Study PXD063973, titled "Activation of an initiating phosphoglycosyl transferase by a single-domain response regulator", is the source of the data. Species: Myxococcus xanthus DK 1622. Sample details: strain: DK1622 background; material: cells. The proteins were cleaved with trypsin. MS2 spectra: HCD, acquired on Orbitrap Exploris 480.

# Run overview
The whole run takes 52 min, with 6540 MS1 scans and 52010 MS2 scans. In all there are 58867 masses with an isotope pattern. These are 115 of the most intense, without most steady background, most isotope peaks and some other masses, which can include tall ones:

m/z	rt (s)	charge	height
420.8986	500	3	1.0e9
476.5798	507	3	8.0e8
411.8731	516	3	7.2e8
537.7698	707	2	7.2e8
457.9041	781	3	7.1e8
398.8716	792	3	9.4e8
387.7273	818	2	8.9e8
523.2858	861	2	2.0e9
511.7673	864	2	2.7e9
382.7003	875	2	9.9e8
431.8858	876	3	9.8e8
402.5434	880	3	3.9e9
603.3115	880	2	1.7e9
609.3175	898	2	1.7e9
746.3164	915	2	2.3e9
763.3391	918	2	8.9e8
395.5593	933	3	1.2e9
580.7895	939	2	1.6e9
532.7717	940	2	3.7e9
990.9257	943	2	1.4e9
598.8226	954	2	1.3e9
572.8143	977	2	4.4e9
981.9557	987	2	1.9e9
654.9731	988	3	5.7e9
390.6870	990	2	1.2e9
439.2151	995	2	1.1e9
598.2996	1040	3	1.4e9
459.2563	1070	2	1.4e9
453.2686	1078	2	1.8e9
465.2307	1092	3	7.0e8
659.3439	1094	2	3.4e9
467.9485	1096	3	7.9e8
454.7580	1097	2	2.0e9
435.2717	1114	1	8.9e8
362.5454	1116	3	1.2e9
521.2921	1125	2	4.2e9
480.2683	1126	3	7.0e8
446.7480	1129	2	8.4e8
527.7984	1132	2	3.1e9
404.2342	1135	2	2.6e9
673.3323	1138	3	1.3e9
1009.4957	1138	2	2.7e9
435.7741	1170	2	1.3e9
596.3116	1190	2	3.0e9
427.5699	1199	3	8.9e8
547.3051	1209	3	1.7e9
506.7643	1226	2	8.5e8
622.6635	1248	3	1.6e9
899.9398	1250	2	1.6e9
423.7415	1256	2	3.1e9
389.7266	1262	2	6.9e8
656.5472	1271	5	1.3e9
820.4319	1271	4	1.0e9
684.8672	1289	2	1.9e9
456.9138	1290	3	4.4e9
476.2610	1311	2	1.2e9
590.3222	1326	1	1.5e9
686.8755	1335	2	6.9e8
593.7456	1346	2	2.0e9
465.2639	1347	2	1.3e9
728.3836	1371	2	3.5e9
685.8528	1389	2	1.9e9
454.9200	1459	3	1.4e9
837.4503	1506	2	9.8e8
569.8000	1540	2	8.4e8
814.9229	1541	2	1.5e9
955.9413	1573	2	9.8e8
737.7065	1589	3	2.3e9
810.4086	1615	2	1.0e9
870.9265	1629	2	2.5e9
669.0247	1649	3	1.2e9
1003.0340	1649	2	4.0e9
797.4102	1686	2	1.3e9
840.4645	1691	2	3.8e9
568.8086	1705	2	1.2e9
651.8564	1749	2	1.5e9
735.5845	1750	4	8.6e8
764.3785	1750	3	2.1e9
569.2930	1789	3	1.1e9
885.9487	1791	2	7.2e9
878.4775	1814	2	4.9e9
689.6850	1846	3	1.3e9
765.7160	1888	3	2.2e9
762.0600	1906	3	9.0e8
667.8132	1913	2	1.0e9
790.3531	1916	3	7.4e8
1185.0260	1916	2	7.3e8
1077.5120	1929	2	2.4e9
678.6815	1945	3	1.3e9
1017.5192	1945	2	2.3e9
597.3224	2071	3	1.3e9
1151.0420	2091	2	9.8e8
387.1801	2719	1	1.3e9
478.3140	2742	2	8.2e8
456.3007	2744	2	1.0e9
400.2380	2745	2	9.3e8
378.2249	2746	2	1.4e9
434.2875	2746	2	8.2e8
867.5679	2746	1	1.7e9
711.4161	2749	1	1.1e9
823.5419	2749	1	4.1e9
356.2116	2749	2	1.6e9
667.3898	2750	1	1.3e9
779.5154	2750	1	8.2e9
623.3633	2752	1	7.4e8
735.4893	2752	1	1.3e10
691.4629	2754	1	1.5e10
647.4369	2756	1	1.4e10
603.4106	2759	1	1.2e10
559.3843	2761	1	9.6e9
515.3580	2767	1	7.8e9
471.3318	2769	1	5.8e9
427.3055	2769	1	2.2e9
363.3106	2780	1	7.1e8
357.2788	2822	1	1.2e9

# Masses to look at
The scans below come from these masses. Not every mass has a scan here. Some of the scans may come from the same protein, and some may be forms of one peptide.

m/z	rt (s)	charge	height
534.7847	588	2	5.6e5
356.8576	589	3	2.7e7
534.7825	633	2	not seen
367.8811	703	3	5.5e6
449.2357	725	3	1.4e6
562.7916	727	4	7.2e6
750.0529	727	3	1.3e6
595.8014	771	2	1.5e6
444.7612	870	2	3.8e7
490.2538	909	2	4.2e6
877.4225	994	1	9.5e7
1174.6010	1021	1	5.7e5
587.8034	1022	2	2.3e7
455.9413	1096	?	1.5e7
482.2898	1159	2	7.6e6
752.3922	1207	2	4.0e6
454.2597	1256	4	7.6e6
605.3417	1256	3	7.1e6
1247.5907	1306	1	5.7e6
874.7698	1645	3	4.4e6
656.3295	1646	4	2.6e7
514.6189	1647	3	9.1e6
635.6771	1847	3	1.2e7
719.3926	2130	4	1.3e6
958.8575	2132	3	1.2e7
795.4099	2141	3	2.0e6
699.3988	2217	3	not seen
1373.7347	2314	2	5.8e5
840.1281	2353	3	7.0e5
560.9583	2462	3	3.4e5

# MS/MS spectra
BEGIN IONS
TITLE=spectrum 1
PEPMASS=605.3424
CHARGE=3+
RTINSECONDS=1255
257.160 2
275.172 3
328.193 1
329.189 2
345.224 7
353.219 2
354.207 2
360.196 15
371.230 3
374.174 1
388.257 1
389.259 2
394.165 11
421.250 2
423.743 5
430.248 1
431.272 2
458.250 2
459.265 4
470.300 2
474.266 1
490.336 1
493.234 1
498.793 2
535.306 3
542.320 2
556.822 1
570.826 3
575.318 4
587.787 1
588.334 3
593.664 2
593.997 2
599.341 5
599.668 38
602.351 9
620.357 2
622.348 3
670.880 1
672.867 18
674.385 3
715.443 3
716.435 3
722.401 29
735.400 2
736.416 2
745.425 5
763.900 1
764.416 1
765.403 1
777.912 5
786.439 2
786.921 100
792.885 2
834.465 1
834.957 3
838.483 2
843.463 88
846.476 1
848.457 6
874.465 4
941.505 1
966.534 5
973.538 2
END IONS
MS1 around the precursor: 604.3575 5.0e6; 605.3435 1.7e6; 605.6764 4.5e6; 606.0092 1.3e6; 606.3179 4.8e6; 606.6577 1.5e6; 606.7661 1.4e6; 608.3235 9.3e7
Fragment annotation: 328.193 y(3)-NH3, 345.224 y(3), 353.219 b(3)-H2O, 354.207 b(3)-NH3, 371.230 b(3), 421.250 b(7)^2, 470.300 b(4), 474.266 y(4), 535.306 b(9)^2, 570.826 b(10)^2, 575.318 y(5), 599.341 prec-H2O^3, 599.668 prec-NH3^3, 620.357 b(11)^2, 622.348 y(11)^2, 670.880 b(12)^2, 672.867 y(12)^2, 674.385 y(6), 722.401 y(13)^2, 735.400 b(13)^2, 745.425 y(7), 763.900 b(14)^2, 777.912 y(14)-H2O^2, 786.921 y(14)^2, 834.465 y(15)-H2O^2, 834.957 y(15)-NH3^2, 843.463 y(15)^2, 874.465 y(8), 973.538 y(9)
Proposed sequence: KLEVTNRVEAVTEGIR
Confidence in the match: very high, 99%

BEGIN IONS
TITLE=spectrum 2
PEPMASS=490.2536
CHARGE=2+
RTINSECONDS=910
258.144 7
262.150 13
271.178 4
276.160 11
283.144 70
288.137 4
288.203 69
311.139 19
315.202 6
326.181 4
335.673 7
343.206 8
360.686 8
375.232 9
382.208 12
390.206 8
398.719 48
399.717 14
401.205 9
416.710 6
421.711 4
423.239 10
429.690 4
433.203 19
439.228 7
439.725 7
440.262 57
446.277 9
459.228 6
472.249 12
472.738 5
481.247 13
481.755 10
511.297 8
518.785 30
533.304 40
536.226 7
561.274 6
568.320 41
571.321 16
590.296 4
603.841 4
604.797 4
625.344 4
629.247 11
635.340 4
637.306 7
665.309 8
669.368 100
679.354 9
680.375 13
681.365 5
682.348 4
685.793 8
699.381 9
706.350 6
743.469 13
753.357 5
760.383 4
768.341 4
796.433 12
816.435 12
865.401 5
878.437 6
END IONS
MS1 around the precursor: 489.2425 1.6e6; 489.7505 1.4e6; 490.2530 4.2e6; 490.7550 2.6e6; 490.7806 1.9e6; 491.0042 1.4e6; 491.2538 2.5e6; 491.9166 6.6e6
Fragment annotation: 283.144 a(2), 311.139 b(2), 326.181 y(3)-NH3, 343.206 y(3), 399.717 y(8)-H2O^2, 423.239 y(4)-NH3, 440.262 y(4), 481.247 prec-H2O^2, 511.297 y(5), 568.320 y(6), 669.368 y(7), 816.435 y(8)
Proposed sequence: YFTGAPPAR
Confidence in the match: very high, 99%

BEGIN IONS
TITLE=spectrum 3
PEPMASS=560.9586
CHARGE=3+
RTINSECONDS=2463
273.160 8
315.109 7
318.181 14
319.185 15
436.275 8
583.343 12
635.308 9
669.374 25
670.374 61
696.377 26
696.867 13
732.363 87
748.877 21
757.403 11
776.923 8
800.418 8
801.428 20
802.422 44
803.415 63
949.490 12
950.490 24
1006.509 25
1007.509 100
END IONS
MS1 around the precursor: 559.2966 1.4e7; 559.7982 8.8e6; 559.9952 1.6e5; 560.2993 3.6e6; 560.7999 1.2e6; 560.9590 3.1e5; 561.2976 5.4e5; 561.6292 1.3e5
Fragment annotation: none
Proposed sequence: not identified

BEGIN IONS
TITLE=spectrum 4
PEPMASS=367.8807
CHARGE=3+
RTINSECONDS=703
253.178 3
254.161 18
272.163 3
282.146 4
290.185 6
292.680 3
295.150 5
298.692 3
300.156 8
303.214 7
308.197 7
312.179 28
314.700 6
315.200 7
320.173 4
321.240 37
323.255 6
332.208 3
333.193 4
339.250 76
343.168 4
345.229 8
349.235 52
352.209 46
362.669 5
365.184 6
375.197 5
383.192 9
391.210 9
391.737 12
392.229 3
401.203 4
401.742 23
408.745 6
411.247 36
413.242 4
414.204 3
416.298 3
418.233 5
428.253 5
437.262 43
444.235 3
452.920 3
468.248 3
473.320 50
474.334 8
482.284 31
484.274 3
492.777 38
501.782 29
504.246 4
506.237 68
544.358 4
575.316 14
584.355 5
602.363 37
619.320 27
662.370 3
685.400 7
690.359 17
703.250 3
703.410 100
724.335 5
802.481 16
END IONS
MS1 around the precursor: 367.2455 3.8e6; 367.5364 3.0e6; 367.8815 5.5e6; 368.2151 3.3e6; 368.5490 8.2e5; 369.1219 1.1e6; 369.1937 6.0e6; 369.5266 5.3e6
Fragment annotation: 272.163 a(3), 282.146 b(3)-H2O, 292.680 y(5)-H2O^2, 300.156 b(3), 303.214 y(2), 352.209 y(6)^2, 401.203 EAVT internal, 401.742 y(7)^2, 416.298 y(3), 428.253 y(8)-H2O^2, 437.262 y(8)^2, 473.320 y(4), 492.777 y(9)-H2O^2, 501.782 y(9)^2, 584.355 y(5)-H2O, 602.363 y(5), 685.400 y(6)-H2O, 703.410 y(6), 802.481 y(7)
Proposed sequence: VEAVTEGIRK
Confidence in the match: very high, 99%
Likely interfering peptide: RYADLAVHR, charge 3, m/z 367.54; its peaks: 312.179 y(2), 320.173 b(2), 391.210 b(3), 411.247 y(3), 482.284 y(4), 506.237 b(4), 619.320 b(5), 690.359 b(6)

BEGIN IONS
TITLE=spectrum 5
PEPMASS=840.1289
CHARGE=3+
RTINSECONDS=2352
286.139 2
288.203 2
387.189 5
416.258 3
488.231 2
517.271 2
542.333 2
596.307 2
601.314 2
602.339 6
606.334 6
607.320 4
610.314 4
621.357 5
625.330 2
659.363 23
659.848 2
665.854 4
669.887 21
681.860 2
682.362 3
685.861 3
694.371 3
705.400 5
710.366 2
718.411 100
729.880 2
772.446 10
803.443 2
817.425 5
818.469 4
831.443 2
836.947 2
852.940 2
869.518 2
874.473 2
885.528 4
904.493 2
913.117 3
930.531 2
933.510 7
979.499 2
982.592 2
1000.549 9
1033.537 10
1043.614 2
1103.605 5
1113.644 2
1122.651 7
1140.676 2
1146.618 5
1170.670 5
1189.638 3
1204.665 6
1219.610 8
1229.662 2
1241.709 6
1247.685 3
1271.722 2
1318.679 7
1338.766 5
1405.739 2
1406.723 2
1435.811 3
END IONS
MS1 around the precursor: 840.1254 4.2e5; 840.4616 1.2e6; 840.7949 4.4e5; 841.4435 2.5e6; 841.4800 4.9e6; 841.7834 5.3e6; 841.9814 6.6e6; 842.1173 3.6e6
Fragment annotation: 286.139 GLD internal, 288.203 y(2), 387.189 TGLD internal, 416.258 y(3), 517.271 b(9)^2, 602.339 y(4), 607.320 b(5), 659.363 y(5), 665.854 b(12)-H2O^2, 694.371 b(13)-H2O^2, 772.446 y(6), 803.443 b(7), 817.425 b(15)^2, 885.528 y(7), 904.493 b(8), 1000.549 y(8), 1033.537 b(9), 1113.644 y(9), 1146.618 b(10), 1170.670 y(10), 1229.662 b(11)-H2O, 1247.685 b(11), 1271.722 y(11), 1405.739 b(13)
Proposed sequence: LQVEHPVTELTTGLDLIGWQLR
Confidence in the match: very high, 99%

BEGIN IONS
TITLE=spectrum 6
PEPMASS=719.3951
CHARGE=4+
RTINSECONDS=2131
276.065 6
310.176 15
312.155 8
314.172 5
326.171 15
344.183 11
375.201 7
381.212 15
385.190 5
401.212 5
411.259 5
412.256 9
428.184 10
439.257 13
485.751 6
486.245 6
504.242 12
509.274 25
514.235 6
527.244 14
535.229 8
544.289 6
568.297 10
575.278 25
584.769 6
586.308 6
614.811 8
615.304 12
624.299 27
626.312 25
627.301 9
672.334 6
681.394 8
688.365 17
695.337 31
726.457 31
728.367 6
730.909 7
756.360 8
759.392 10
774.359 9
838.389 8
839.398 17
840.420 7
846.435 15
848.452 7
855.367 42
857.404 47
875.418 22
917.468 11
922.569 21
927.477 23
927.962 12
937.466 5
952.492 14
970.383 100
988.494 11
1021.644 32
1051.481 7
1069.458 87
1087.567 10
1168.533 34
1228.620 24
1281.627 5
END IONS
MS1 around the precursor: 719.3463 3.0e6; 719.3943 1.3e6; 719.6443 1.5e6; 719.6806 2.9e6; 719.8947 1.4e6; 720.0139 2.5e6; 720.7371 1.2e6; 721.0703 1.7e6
Fragment annotation: 312.155 VPD internal, 314.172 LAE internal, 375.201 y(3), 411.259 b(4)-NH3, 412.256 b(9)^2, 504.242 y(4), 527.244 PGSEGV internal, 575.278 y(5), 614.811 y(12)^2, 688.365 y(6), 726.457 b(8), 759.392 y(7), 846.435 y(8), 917.468 y(9), 922.569 b(10), 927.477 y(19)^2, 1021.644 b(11), 1228.620 y(12)
Proposed sequence: KLVSAAGVPVVPGSEGVVPDVASALAEAER
Confidence in the match: high, 90%

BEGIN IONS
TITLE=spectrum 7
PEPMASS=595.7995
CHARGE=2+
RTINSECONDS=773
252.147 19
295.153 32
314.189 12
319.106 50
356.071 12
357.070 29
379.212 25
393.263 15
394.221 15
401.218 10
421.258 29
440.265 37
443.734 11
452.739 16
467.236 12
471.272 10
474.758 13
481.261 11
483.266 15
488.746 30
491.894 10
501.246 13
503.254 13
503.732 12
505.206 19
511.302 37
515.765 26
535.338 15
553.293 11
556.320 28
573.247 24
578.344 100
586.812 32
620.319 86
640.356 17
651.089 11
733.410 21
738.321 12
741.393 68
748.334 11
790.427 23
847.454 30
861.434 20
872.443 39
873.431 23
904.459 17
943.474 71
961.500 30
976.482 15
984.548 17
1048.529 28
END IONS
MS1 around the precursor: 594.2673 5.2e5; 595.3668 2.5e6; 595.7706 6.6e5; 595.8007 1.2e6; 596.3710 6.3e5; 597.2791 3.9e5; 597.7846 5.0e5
Fragment annotation: 452.739 y(10)^2, 515.765 y(12)-H2O^2, 556.320 y(6)-CH4SO, 620.319 y(6), 733.410 y(7), 790.427 y(8), 847.454 y(9), 904.459 y(10), 961.500 y(11), 1048.529 y(12)
Proposed sequence: AASGGGGIGM(ox)AVAR
Confidence in the match: very high, 99%
Likely interfering peptide: SC(cam)AMTEAPAPR, charge 2, m/z 595.77; its peaks: 319.106 b(3), 440.265 y(4), 511.302 y(5), 741.393 y(7), 943.474 y(9)

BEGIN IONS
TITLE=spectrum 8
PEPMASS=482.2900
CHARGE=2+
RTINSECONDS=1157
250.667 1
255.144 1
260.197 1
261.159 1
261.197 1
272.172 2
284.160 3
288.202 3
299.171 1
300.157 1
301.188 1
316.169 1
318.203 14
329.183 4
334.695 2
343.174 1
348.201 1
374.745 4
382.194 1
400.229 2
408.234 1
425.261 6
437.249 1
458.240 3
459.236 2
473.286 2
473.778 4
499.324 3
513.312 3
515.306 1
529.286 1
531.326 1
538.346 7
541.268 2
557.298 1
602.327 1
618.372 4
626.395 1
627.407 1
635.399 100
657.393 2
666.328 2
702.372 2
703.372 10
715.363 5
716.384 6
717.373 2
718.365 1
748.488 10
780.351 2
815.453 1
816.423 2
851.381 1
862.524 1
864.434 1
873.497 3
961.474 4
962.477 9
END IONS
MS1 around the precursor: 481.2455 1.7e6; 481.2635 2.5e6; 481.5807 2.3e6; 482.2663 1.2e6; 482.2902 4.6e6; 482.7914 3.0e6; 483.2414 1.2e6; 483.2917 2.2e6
Fragment annotation: 288.202 y(2), 301.188 a(3), 318.203 y(5)^2, 329.183 b(3), 348.201 PLH internal, 374.745 y(6)^2, 408.234 y(3)-NH3, 425.261 y(3), 473.286 prec-H2O^2, 473.778 prec-NH3^2, 538.346 y(4), 618.372 y(5)-NH3, 635.399 y(5), 748.488 y(6), 862.524 y(7)
Proposed sequence: TNIPLHLR
Confidence in the match: very high, 99%

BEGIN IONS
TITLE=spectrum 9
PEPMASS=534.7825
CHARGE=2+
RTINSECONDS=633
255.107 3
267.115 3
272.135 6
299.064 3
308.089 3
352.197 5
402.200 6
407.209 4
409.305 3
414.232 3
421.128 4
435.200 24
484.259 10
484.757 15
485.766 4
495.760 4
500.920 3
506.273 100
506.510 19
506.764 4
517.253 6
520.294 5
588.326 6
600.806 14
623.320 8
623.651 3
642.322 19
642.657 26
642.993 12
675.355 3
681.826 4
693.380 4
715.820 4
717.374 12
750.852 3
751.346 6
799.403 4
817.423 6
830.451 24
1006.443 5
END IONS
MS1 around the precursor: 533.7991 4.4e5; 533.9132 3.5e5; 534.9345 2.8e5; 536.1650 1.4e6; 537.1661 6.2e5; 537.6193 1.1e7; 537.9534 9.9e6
Fragment annotation: 352.197 b(3), 484.259 y(7)^2, 588.326 y(4), 717.374 y(5), 830.451 y(6)
Proposed sequence: THLEHIYR
Confidence in the match: very high, 98%

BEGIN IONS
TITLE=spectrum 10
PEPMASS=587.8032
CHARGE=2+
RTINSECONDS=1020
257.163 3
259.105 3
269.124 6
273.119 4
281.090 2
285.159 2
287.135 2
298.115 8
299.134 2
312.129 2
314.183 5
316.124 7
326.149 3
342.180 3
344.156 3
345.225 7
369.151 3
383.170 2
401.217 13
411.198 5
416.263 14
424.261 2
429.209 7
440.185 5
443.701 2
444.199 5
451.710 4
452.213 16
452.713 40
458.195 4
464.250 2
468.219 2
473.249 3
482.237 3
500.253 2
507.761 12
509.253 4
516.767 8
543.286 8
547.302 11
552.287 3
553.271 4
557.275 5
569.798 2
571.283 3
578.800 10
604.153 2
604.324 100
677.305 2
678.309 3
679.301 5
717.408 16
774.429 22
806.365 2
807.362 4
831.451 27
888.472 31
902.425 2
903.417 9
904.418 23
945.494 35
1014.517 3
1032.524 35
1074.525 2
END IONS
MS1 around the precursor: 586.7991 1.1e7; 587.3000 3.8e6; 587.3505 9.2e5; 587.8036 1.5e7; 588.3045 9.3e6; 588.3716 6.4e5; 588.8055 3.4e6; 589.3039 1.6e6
Against scan 7, the neutral mass is about 15.99 Da lighter. Moved by the same mass: that scan's y(6) to 604.324, y(7) to 717.408, y(8) to 774.429, y(9) to 831.451, y(10) to 888.472.
Fragment annotation: 259.105 SGGG internal, 269.124 b(4)-H2O, 273.119 ASGG internal, 287.135 b(4), 326.149 b(5)-H2O, 344.156 b(5), 345.225 y(3), 383.170 b(6)-H2O, 416.263 y(4), 440.185 b(7)-H2O, 458.195 b(7), 473.249 y(11)^2, 507.761 y(12)-H2O^2, 516.767 y(12)^2, 543.286 a(8), 547.302 y(5), 552.287 y(13)^2, 553.271 b(8)-H2O, 571.283 b(8), 578.800 prec-H2O^2, 604.324 y(6), 717.408 y(7), 774.429 y(8), 831.451 y(9), 888.472 y(10), 945.494 y(11), 1014.517 y(12)-H2O, 1032.524 y(12)
Proposed sequence: AASGGGGIGMAVAR
Confidence in the match: very high, 99%

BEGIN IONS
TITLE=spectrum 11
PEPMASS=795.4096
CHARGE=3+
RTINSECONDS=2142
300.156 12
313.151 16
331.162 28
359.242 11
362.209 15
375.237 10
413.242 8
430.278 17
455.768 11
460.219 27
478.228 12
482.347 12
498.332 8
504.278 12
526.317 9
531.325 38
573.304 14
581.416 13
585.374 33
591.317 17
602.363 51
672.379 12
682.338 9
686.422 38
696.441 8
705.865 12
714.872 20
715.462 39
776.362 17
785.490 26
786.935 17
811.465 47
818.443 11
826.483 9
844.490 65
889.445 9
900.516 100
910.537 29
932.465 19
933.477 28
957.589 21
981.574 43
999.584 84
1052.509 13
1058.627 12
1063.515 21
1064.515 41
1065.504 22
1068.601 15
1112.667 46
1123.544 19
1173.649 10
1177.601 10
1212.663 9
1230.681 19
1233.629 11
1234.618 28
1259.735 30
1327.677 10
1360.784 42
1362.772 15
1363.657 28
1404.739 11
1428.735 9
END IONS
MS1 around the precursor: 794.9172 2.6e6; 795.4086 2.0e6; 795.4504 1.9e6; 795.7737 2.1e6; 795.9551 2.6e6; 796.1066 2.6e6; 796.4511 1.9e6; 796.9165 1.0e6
Fragment annotation: none
Proposed sequence: not identified
A peptide near this m/z would explain some peaks: RVLIVDDVASSGDTLELATALAR, charge 3, m/z 795.77; its peaks: 359.242 y(3), 430.278 y(4), 482.347 b(4), 531.325 y(5), 581.416 b(5), 602.363 y(6), 696.441 b(6), 811.465 b(7), 844.490 y(8), 910.537 b(8), 981.574 b(9), 1058.627 y(10), 1068.601 b(10), 1173.649 y(11), 1212.663 b(12), 1327.677 b(13), 1404.739 y(14), 1428.735 b(14)

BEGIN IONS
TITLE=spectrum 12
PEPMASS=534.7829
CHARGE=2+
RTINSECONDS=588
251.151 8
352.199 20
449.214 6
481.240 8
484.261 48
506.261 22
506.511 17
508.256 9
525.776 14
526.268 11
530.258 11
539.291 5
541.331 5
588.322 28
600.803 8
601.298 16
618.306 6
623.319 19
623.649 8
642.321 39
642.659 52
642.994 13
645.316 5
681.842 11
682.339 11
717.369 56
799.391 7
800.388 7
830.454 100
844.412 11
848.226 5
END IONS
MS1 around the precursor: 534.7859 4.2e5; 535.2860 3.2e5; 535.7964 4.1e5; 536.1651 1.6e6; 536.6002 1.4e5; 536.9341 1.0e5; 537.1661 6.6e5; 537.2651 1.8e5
Same precursor as scan 9. The peaks in common include scan 9's b(3), y(4), y(5), y(6) and y(7)^2.
Fragment annotation: 251.151 HL internal, 352.199 b(3), 481.240 b(4), 484.261 y(7)^2, 525.776 prec-H2O^2, 526.268 prec-NH3^2, 588.322 y(4), 618.306 b(5), 717.369 y(5), 830.454 y(6)
Proposed sequence: THLEHIYR
Confidence in the match: very high, 99%

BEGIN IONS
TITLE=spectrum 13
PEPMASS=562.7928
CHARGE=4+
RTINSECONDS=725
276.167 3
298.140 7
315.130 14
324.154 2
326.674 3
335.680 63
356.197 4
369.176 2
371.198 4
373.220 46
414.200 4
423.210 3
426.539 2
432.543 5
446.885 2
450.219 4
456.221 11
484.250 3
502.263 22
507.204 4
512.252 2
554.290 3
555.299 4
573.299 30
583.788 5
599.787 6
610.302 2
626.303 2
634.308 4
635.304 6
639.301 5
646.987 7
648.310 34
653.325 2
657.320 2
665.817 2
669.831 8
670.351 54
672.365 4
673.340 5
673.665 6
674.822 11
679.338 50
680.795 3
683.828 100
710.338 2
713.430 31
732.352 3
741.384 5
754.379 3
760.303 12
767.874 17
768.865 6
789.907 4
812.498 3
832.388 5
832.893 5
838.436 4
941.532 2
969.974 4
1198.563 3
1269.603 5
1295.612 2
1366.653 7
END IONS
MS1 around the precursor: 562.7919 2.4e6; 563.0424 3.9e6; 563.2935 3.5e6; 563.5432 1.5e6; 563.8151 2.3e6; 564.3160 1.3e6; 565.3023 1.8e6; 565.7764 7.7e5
Fragment annotation: 276.167 y(2), 298.140 EAP internal, 324.154 PPE internal, 326.674 y(6)-H2O^2, 335.680 y(6)^2, 356.197 y(3)-NH3, 369.176 EAPA internal, 371.198 y(7)^2, 373.220 y(3), 484.250 y(4)-H2O, 502.263 y(4), 573.299 y(5), 599.787 y(12)^2, 646.987 y(18)^3, 653.325 y(6)-NH3, 670.351 y(6), 679.338 y(19)^3, 710.338 PPEKEE internal, 741.384 y(7), 754.379 b(14)^2, 789.907 b(15)^2, 838.436 b(16)^2, 969.974 y(18)^2, 1198.563 y(12)
Proposed sequence: LVPPEKEEKPSGSEAPAEPTR
Confidence in the match: high, 90%

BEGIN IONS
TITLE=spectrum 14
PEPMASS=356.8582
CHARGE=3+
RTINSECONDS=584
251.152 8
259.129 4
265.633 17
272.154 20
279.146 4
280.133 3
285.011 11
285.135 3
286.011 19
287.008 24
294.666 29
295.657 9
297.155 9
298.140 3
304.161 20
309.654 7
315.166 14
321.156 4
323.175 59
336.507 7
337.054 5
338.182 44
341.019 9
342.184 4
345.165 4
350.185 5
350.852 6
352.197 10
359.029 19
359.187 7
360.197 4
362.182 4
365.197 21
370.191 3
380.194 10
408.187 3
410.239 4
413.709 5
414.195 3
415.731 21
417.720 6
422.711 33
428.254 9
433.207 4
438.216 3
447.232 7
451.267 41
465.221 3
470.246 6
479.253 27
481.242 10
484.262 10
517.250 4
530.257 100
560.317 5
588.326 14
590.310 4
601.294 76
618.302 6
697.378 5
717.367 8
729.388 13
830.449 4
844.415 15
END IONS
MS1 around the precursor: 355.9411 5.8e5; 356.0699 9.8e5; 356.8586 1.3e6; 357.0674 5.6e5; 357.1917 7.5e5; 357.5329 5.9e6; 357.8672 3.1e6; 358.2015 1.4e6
The same neutral mass as scan 12, in a different charge state and at about the same time. The peaks in common include scan 12's b(3), b(4), b(5), y(4), y(5), y(6) and y(7)^2.
Fragment annotation: 294.666 y(4)^2, 309.654 b(5)^2, 321.156 y(2)-NH3, 323.175 y(7)^3, 338.182 y(2), 350.185 y(5)-H2O^2, 350.852 prec-H2O^3, 352.197 b(3), 359.187 y(5)^2, 362.182 HLE-H2O internal, 380.194 HLE internal, 415.731 y(6)^2, 451.267 y(3), 481.242 b(4), 484.262 y(7)^2, 517.250 HLEH internal, 588.326 y(4), 618.302 b(5), 717.367 y(5), 830.449 y(6)
Proposed sequence: THLEHIYR
Confidence in the match: very high, 99%
Likely interfering peptide: SFHHLSANR, charge 3, m/z 356.85; its peaks: 360.197 y(3), 447.232 y(4), 560.317 y(5), 697.378 y(6)

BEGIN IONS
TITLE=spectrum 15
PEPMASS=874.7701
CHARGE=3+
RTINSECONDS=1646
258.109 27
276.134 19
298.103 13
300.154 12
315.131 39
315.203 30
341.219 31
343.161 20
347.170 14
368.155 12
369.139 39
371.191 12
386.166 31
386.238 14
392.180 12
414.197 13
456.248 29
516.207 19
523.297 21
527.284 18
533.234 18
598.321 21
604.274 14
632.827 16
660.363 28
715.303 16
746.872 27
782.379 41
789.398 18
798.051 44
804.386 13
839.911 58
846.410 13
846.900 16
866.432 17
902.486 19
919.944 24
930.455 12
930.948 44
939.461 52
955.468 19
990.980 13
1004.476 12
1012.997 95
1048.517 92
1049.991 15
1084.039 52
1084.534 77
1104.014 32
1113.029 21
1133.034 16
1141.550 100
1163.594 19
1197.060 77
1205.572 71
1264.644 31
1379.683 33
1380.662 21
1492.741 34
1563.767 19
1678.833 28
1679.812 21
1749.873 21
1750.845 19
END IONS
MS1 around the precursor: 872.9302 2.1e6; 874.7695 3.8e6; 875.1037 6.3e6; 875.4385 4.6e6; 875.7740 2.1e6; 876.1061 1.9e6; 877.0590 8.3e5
Fragment annotation: 258.109 DAA internal, 276.134 FQ internal, 300.154 GEL internal, 315.131 QDA internal, 315.203 y(3), 341.219 b(3), 343.161 VQD internal, 347.170 AFQ internal, 371.191 AGEL internal, 386.166 QDAA internal, 386.238 y(4), 414.197 VQDA internal, 456.248 b(4), 523.297 y(5), 527.284 b(5), 598.321 b(6), 632.827 y(11)^2, 660.363 y(6), 746.872 y(13)^2, 789.398 y(7), 839.911 y(15)^2, 866.432 y(16)-H2O^2, 902.486 y(8), 930.455 y(17)-H2O^2, 930.948 y(17)-NH3^2, 939.461 y(17)^2, 1004.476 y(18)-NH3^2, 1012.997 y(18)^2, 1048.517 y(19)^2, 1084.039 y(20)^2, 1084.534 y(20)^2 13C, 1133.034 y(21)-NH3^2, 1141.550 y(21)^2, 1163.594 y(10), 1197.060 y(22)-NH3^2, 1205.572 y(22)^2, 1264.644 y(11), 1379.683 y(12), 1492.741 y(13), 1678.833 y(15), 1749.873 y(16)
Proposed sequence: IVQDAAFQAGELDTNFLEHHAKPA
Confidence in the match: very high, 99%

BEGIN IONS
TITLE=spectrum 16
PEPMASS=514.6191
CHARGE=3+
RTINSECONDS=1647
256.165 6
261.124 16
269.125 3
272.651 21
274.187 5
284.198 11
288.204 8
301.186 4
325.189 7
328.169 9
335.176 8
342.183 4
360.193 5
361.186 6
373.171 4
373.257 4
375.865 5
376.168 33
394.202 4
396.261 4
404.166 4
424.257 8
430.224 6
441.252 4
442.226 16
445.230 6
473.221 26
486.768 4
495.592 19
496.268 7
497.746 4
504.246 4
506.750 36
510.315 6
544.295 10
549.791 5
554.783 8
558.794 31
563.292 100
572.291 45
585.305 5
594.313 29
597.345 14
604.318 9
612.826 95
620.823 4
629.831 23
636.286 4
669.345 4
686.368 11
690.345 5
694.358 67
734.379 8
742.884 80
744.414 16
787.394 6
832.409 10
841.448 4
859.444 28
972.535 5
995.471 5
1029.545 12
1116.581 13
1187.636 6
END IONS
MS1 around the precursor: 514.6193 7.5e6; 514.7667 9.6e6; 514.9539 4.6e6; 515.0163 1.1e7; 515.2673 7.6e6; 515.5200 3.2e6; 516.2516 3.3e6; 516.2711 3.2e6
Fragment annotation: 256.165 LAA internal, 274.187 y(2), 284.198 b(3), 373.171 SGLD internal, 373.257 y(3), 430.224 y(7)^2, 486.768 y(8)^2, 510.315 y(4), 549.791 y(10)-H2O^2, 558.794 y(10)^2, 585.305 b(12)^2, 594.313 y(11)^2, 597.345 y(5), 620.823 y(12)-H2O^2, 629.831 y(12)^2, 686.368 y(13)^2, 744.414 y(6), 859.444 y(7), 972.535 y(8), 1029.545 y(9), 1116.581 y(10)
Proposed sequence: AVLAASGLDFSHVVR
Confidence in the match: very high, 99%
Likely interfering peptide: PFMPVPYVIEQTHRGER, charge 4, m/z 514.77; its peaks: 361.186 y(3), 376.168 b(3), 473.221 b(4), 572.291 b(5), 669.345 b(6), 832.409 b(7)

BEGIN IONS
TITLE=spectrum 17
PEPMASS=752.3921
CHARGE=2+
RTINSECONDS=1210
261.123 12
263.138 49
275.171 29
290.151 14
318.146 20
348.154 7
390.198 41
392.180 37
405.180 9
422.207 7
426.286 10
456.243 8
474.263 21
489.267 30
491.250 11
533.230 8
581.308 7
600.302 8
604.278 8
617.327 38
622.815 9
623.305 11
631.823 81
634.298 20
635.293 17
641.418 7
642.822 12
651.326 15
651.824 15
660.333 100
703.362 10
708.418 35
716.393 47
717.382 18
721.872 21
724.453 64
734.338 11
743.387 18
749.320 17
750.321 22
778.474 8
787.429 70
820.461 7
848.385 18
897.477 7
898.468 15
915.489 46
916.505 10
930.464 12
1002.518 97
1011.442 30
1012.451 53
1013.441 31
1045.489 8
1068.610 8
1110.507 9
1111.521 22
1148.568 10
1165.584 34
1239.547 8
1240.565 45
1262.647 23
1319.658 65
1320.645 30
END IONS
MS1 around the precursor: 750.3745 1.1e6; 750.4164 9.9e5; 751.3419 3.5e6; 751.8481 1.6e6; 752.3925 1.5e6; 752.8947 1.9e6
Fragment annotation: 261.123 PY internal, 275.171 y(3), 318.146 GPY internal, 348.154 PYS internal, 390.198 y(4), 405.180 GPYS internal, 489.267 y(5), 600.302 y(6)-NH3, 617.327 y(6), 622.815 y(12)-H2O^2, 623.305 y(12)-NH3^2, 631.823 y(12)^2, 651.326 y(13)-H2O^2, 651.824 y(13)-NH3^2, 660.333 y(13)^2, 716.393 y(7), 743.387 prec-H2O^2, 787.429 y(8), 897.477 y(9)-H2O, 898.468 y(9)-NH3, 915.489 y(9), 1002.518 y(10), 1148.568 y(11)-NH3, 1165.584 y(11), 1262.647 y(12), 1319.658 y(13)
Proposed sequence: AIGPYSQAVQVDAGK
Confidence in the match: very high, 99%

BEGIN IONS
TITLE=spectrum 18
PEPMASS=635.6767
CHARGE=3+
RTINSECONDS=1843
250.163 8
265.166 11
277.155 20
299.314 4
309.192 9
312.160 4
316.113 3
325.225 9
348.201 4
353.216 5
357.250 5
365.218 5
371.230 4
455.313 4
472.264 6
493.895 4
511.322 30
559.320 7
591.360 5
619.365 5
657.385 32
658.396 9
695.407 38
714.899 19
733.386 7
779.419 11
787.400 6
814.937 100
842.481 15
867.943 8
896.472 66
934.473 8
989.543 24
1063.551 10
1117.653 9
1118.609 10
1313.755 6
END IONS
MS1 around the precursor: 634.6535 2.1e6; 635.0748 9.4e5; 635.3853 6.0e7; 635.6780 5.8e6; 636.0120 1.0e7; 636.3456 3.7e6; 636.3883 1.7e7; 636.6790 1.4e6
Fragment annotation: 277.155 b(2), 316.113 AED internal, 325.225 PVK internal, 348.201 y(7)^2, 357.250 y(3), 365.218 PGPL internal, 511.322 y(5), 559.320 y(10)^2, 619.365 PVKFF internal, 657.385 y(12)^2, 695.407 y(7), 714.899 y(13)^2, 779.419 y(14)^2, 814.937 y(15)^2, 842.481 y(8), 896.472 y(16)^2, 989.543 y(9), 1063.551 b(9), 1117.653 y(10), 1313.755 y(12)
Proposed sequence: IYAEDPVKFFPSPGPLK
Confidence in the match: very high, 99%

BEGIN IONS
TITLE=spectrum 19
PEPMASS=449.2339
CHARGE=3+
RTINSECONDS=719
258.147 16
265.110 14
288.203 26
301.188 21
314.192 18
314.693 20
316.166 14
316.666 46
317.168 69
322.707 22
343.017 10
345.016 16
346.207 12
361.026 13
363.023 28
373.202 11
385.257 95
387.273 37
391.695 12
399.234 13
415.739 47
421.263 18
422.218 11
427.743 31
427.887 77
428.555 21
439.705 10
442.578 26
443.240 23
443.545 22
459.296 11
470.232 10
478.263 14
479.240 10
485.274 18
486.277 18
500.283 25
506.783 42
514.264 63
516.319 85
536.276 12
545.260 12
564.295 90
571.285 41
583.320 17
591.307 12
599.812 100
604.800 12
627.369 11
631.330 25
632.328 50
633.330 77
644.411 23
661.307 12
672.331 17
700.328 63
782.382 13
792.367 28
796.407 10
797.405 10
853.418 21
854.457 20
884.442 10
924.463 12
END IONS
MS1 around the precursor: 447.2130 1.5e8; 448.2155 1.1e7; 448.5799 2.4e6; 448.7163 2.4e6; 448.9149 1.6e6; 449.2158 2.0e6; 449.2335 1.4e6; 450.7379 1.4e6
Fragment annotation: 258.147 y(2)-NH3, 346.207 y(3), 459.296 y(4), 478.263 y(8)^2, 506.783 y(9)^2, 564.295 y(10)^2, 591.307 y(11)-NH3^2, 599.812 y(11)^2, 661.307 b(6)
Proposed sequence: FADGRNPELAQK
Confidence in the match: very high, 99%

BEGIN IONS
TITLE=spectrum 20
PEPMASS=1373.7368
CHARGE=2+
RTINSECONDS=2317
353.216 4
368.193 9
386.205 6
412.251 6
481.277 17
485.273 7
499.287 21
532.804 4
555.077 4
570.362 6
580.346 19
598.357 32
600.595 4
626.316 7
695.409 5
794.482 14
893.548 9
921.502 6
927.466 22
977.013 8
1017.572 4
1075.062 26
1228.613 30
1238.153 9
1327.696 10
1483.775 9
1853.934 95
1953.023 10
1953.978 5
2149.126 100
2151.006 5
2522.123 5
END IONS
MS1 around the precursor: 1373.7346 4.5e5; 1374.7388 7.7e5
Compared with scan 6, this peptide measures about 128.09 Da lighter. The peaks in common include scan 6's y(12) and y(19)^2. Shifted by that mass: scan 6's b(8) to 598.357 (b(7) here), b(10) to 794.482 (b(9) here), b(11) to 893.548 (b(10) here).
Fragment annotation: 353.216 b(4)-H2O, 481.277 b(6)-H2O, 499.287 b(6), 570.362 a(7), 580.346 b(7)-H2O, 598.357 b(7), 695.409 b(8), 794.482 b(9), 893.548 b(10), 927.466 y(19)^2, 977.013 y(20)^2, 1075.062 y(22)^2, 1228.613 y(12), 1327.696 y(13), 1483.775 y(15), 1853.934 y(19), 1953.023 y(20), 2149.126 y(22)
Proposed sequence: LVSAAGVPVVPGSEGVVPDVASALAEAER
Confidence in the match: high, 90%

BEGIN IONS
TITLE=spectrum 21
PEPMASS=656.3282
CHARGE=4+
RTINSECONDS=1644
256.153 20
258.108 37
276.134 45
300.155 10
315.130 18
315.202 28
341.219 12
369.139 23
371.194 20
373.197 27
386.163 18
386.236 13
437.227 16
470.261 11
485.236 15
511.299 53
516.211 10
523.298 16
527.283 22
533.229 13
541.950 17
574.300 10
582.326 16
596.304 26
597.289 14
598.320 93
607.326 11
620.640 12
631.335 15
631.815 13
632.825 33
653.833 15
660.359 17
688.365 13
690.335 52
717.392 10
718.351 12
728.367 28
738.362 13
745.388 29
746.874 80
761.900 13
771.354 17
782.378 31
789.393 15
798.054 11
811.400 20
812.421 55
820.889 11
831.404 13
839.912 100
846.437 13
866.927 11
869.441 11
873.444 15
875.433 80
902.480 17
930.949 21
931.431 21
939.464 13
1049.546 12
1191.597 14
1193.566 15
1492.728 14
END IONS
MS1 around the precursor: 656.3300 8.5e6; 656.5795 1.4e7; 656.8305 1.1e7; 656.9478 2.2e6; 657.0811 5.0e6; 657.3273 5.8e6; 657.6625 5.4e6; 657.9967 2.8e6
The same neutral mass as scan 15, at another charge and at about the same time. Shared peaks include that scan's y(6), y(7), y(8), y(11)^2, y(13), y(13)^2, y(15)^2 and y(17)^2.
Fragment annotation: 258.108 DAA internal, 276.134 FQ internal, 300.155 GEL internal, 315.130 QDA internal, 315.202 y(3), 341.219 b(3), 371.194 AGEL internal, 386.236 y(4), 523.298 y(5), 527.283 b(5), 598.320 b(6), 632.825 y(11)^2, 660.359 y(6), 690.335 y(12)^2, 717.392 a(7), 728.367 b(7)-NH3, 738.362 y(13)-NH3^2, 745.388 b(7), 746.874 y(13)^2, 789.393 y(7), 811.400 y(14)^2, 831.404 y(15)-NH3^2, 839.912 y(15)^2, 866.927 y(16)-NH3^2, 873.444 b(8), 875.433 y(16)^2, 902.480 y(8), 930.949 y(17)-NH3^2, 939.464 y(17)^2, 1049.546 y(9), 1492.728 y(13)
Proposed sequence: IVQDAAFQAGELDTNFLEHHAKPA
Confidence in the match: very high, 99%

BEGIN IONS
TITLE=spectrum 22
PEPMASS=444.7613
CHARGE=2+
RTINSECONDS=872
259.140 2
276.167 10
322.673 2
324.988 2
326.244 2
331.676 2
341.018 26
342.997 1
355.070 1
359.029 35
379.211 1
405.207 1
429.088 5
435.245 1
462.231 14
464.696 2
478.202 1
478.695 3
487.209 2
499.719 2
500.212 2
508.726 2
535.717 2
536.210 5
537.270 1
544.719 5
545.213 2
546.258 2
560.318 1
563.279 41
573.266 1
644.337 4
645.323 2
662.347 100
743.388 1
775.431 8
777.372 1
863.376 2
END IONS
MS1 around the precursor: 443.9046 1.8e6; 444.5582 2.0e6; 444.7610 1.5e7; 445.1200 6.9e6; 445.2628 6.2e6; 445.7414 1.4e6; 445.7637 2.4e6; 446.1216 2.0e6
Fragment annotation: 259.140 y(2)-NH3, 276.167 y(2), 322.673 y(6)-H2O^2, 326.244 b(3), 331.676 y(6)^2, 379.211 y(7)-H2O^2, 405.207 y(3), 462.231 y(4), 546.258 y(5)-NH3, 563.279 y(5), 644.337 y(6)-H2O, 645.323 y(6)-NH3, 662.347 y(6), 775.431 y(7)
Proposed sequence: LIVTGETR
Confidence in the match: very high, 99%

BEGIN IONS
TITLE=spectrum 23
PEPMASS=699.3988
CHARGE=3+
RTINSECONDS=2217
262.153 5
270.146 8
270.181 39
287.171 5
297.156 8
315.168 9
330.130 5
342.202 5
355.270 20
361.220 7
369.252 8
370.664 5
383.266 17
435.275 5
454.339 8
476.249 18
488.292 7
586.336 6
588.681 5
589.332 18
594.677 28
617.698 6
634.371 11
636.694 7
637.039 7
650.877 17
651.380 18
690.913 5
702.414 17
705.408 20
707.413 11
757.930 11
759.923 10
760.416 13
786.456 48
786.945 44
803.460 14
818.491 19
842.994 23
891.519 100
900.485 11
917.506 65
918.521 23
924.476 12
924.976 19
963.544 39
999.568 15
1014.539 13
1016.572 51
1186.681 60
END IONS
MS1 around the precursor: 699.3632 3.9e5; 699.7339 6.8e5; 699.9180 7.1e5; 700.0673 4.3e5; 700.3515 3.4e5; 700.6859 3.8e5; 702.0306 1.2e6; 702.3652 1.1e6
Fragment annotation: none
Proposed sequence: no confident match
A peptide near this m/z would explain some peaks: LVGLVNTLLDVSR, charge 2, m/z 699.92; its peaks: 262.153 y(2), 270.181 b(3), 361.220 y(3), 383.266 b(4), 476.249 y(4), 589.332 y(5), 702.414 y(6), 803.460 y(7), 917.506 y(8), 1016.572 y(9), 1186.681 y(11)

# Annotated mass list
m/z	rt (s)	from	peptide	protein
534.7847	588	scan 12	THLEHIYR	DNA-binding response regulator, LuxR family (Q1D523)
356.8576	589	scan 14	THLEHIYR	DNA-binding response regulator, LuxR family (Q1D523)
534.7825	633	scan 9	THLEHIYR	DNA-binding response regulator, LuxR family (Q1D523)
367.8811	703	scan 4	VEAVTEGIRK	DNA-binding response regulator, LuxR family (Q1D523)
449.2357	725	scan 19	FADGRNPELAQK	Biotin carboxylase (Q1A7N2)
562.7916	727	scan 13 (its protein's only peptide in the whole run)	LVPPEKEEKPSGSEAPAEPTR	Uncharacterized protein (Q1D5T9) (rests on one peptide)
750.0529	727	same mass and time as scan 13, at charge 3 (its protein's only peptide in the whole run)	LVPPEKEEKPSGSEAPAEPTR	Uncharacterized protein (Q1D5T9) (rests on one peptide)
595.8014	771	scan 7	AASGGGGIGM(ox)AVAR	Biotin carboxylase (Q1A7N2)
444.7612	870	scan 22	LIVTGETR	Biotin carboxylase (Q1A7N2)
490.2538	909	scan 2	YFTGAPPAR	dfrA
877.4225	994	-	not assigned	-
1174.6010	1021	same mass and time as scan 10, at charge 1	AASGGGGIGMAVAR	Biotin carboxylase (Q1A7N2)
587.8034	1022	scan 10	AASGGGGIGMAVAR	Biotin carboxylase (Q1A7N2)
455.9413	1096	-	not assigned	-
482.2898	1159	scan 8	TNIPLHLR	Biotin carboxylase (Q1A7N2)
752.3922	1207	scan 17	AIGPYSQAVQVDAGK	dfrA
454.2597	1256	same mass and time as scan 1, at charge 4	KLEVTNRVEAVTEGIR	DNA-binding response regulator, LuxR family (Q1D523)
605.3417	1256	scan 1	KLEVTNRVEAVTEGIR	DNA-binding response regulator, LuxR family (Q1D523)
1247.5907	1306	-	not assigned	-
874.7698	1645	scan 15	IVQDAAFQAGELDTNFLEHHAKPA	Biotin carboxylase (Q1A7N2)
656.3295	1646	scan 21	IVQDAAFQAGELDTNFLEHHAKPA	Biotin carboxylase (Q1A7N2)
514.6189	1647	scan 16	AVLAASGLDFSHVVR	dfrA
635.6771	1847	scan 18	IYAEDPVKFFPSPGPLK	Biotin carboxylase (Q1A7N2)
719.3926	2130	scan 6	KLVSAAGVPVVPGSEGVVPDVASALAEAER	Biotin carboxylase (Q1A7N2)
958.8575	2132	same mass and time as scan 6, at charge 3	KLVSAAGVPVVPGSEGVVPDVASALAEAER	Biotin carboxylase (Q1A7N2)
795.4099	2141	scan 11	not assigned	-
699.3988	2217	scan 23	not assigned	-
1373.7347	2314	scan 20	LVSAAGVPVVPGSEGVVPDVASALAEAER	Biotin carboxylase (Q1A7N2)
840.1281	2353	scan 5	LQVEHPVTELTTGLDLIGWQLR	Biotin carboxylase (Q1A7N2)
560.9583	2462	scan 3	not assigned	-

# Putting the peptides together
- Scans 1, 4, 9, 12 and 14: 3 peptides of DNA-binding response regulator, LuxR family (MXAN_4072, Q1D523). These scans cover residues 217-241 of its 246 residues.
- Scans 2, 16 and 17: 3 peptides of Protein DfrA (dfrA, O52178). These scans cover residues 17-31, 66-80 and 101-109 of its 131 residues.
- Scans 5, 6, 7, 8, 10, 15, 18, 19, 20, 21 and 22: 9 peptides of Biotin carboxylase (mxan5595, Q1A7N2). These scans cover residues 143-172, 181-194, 269-280, 318-339, 364-380, 413-420 and 441-472 of its 472 residues.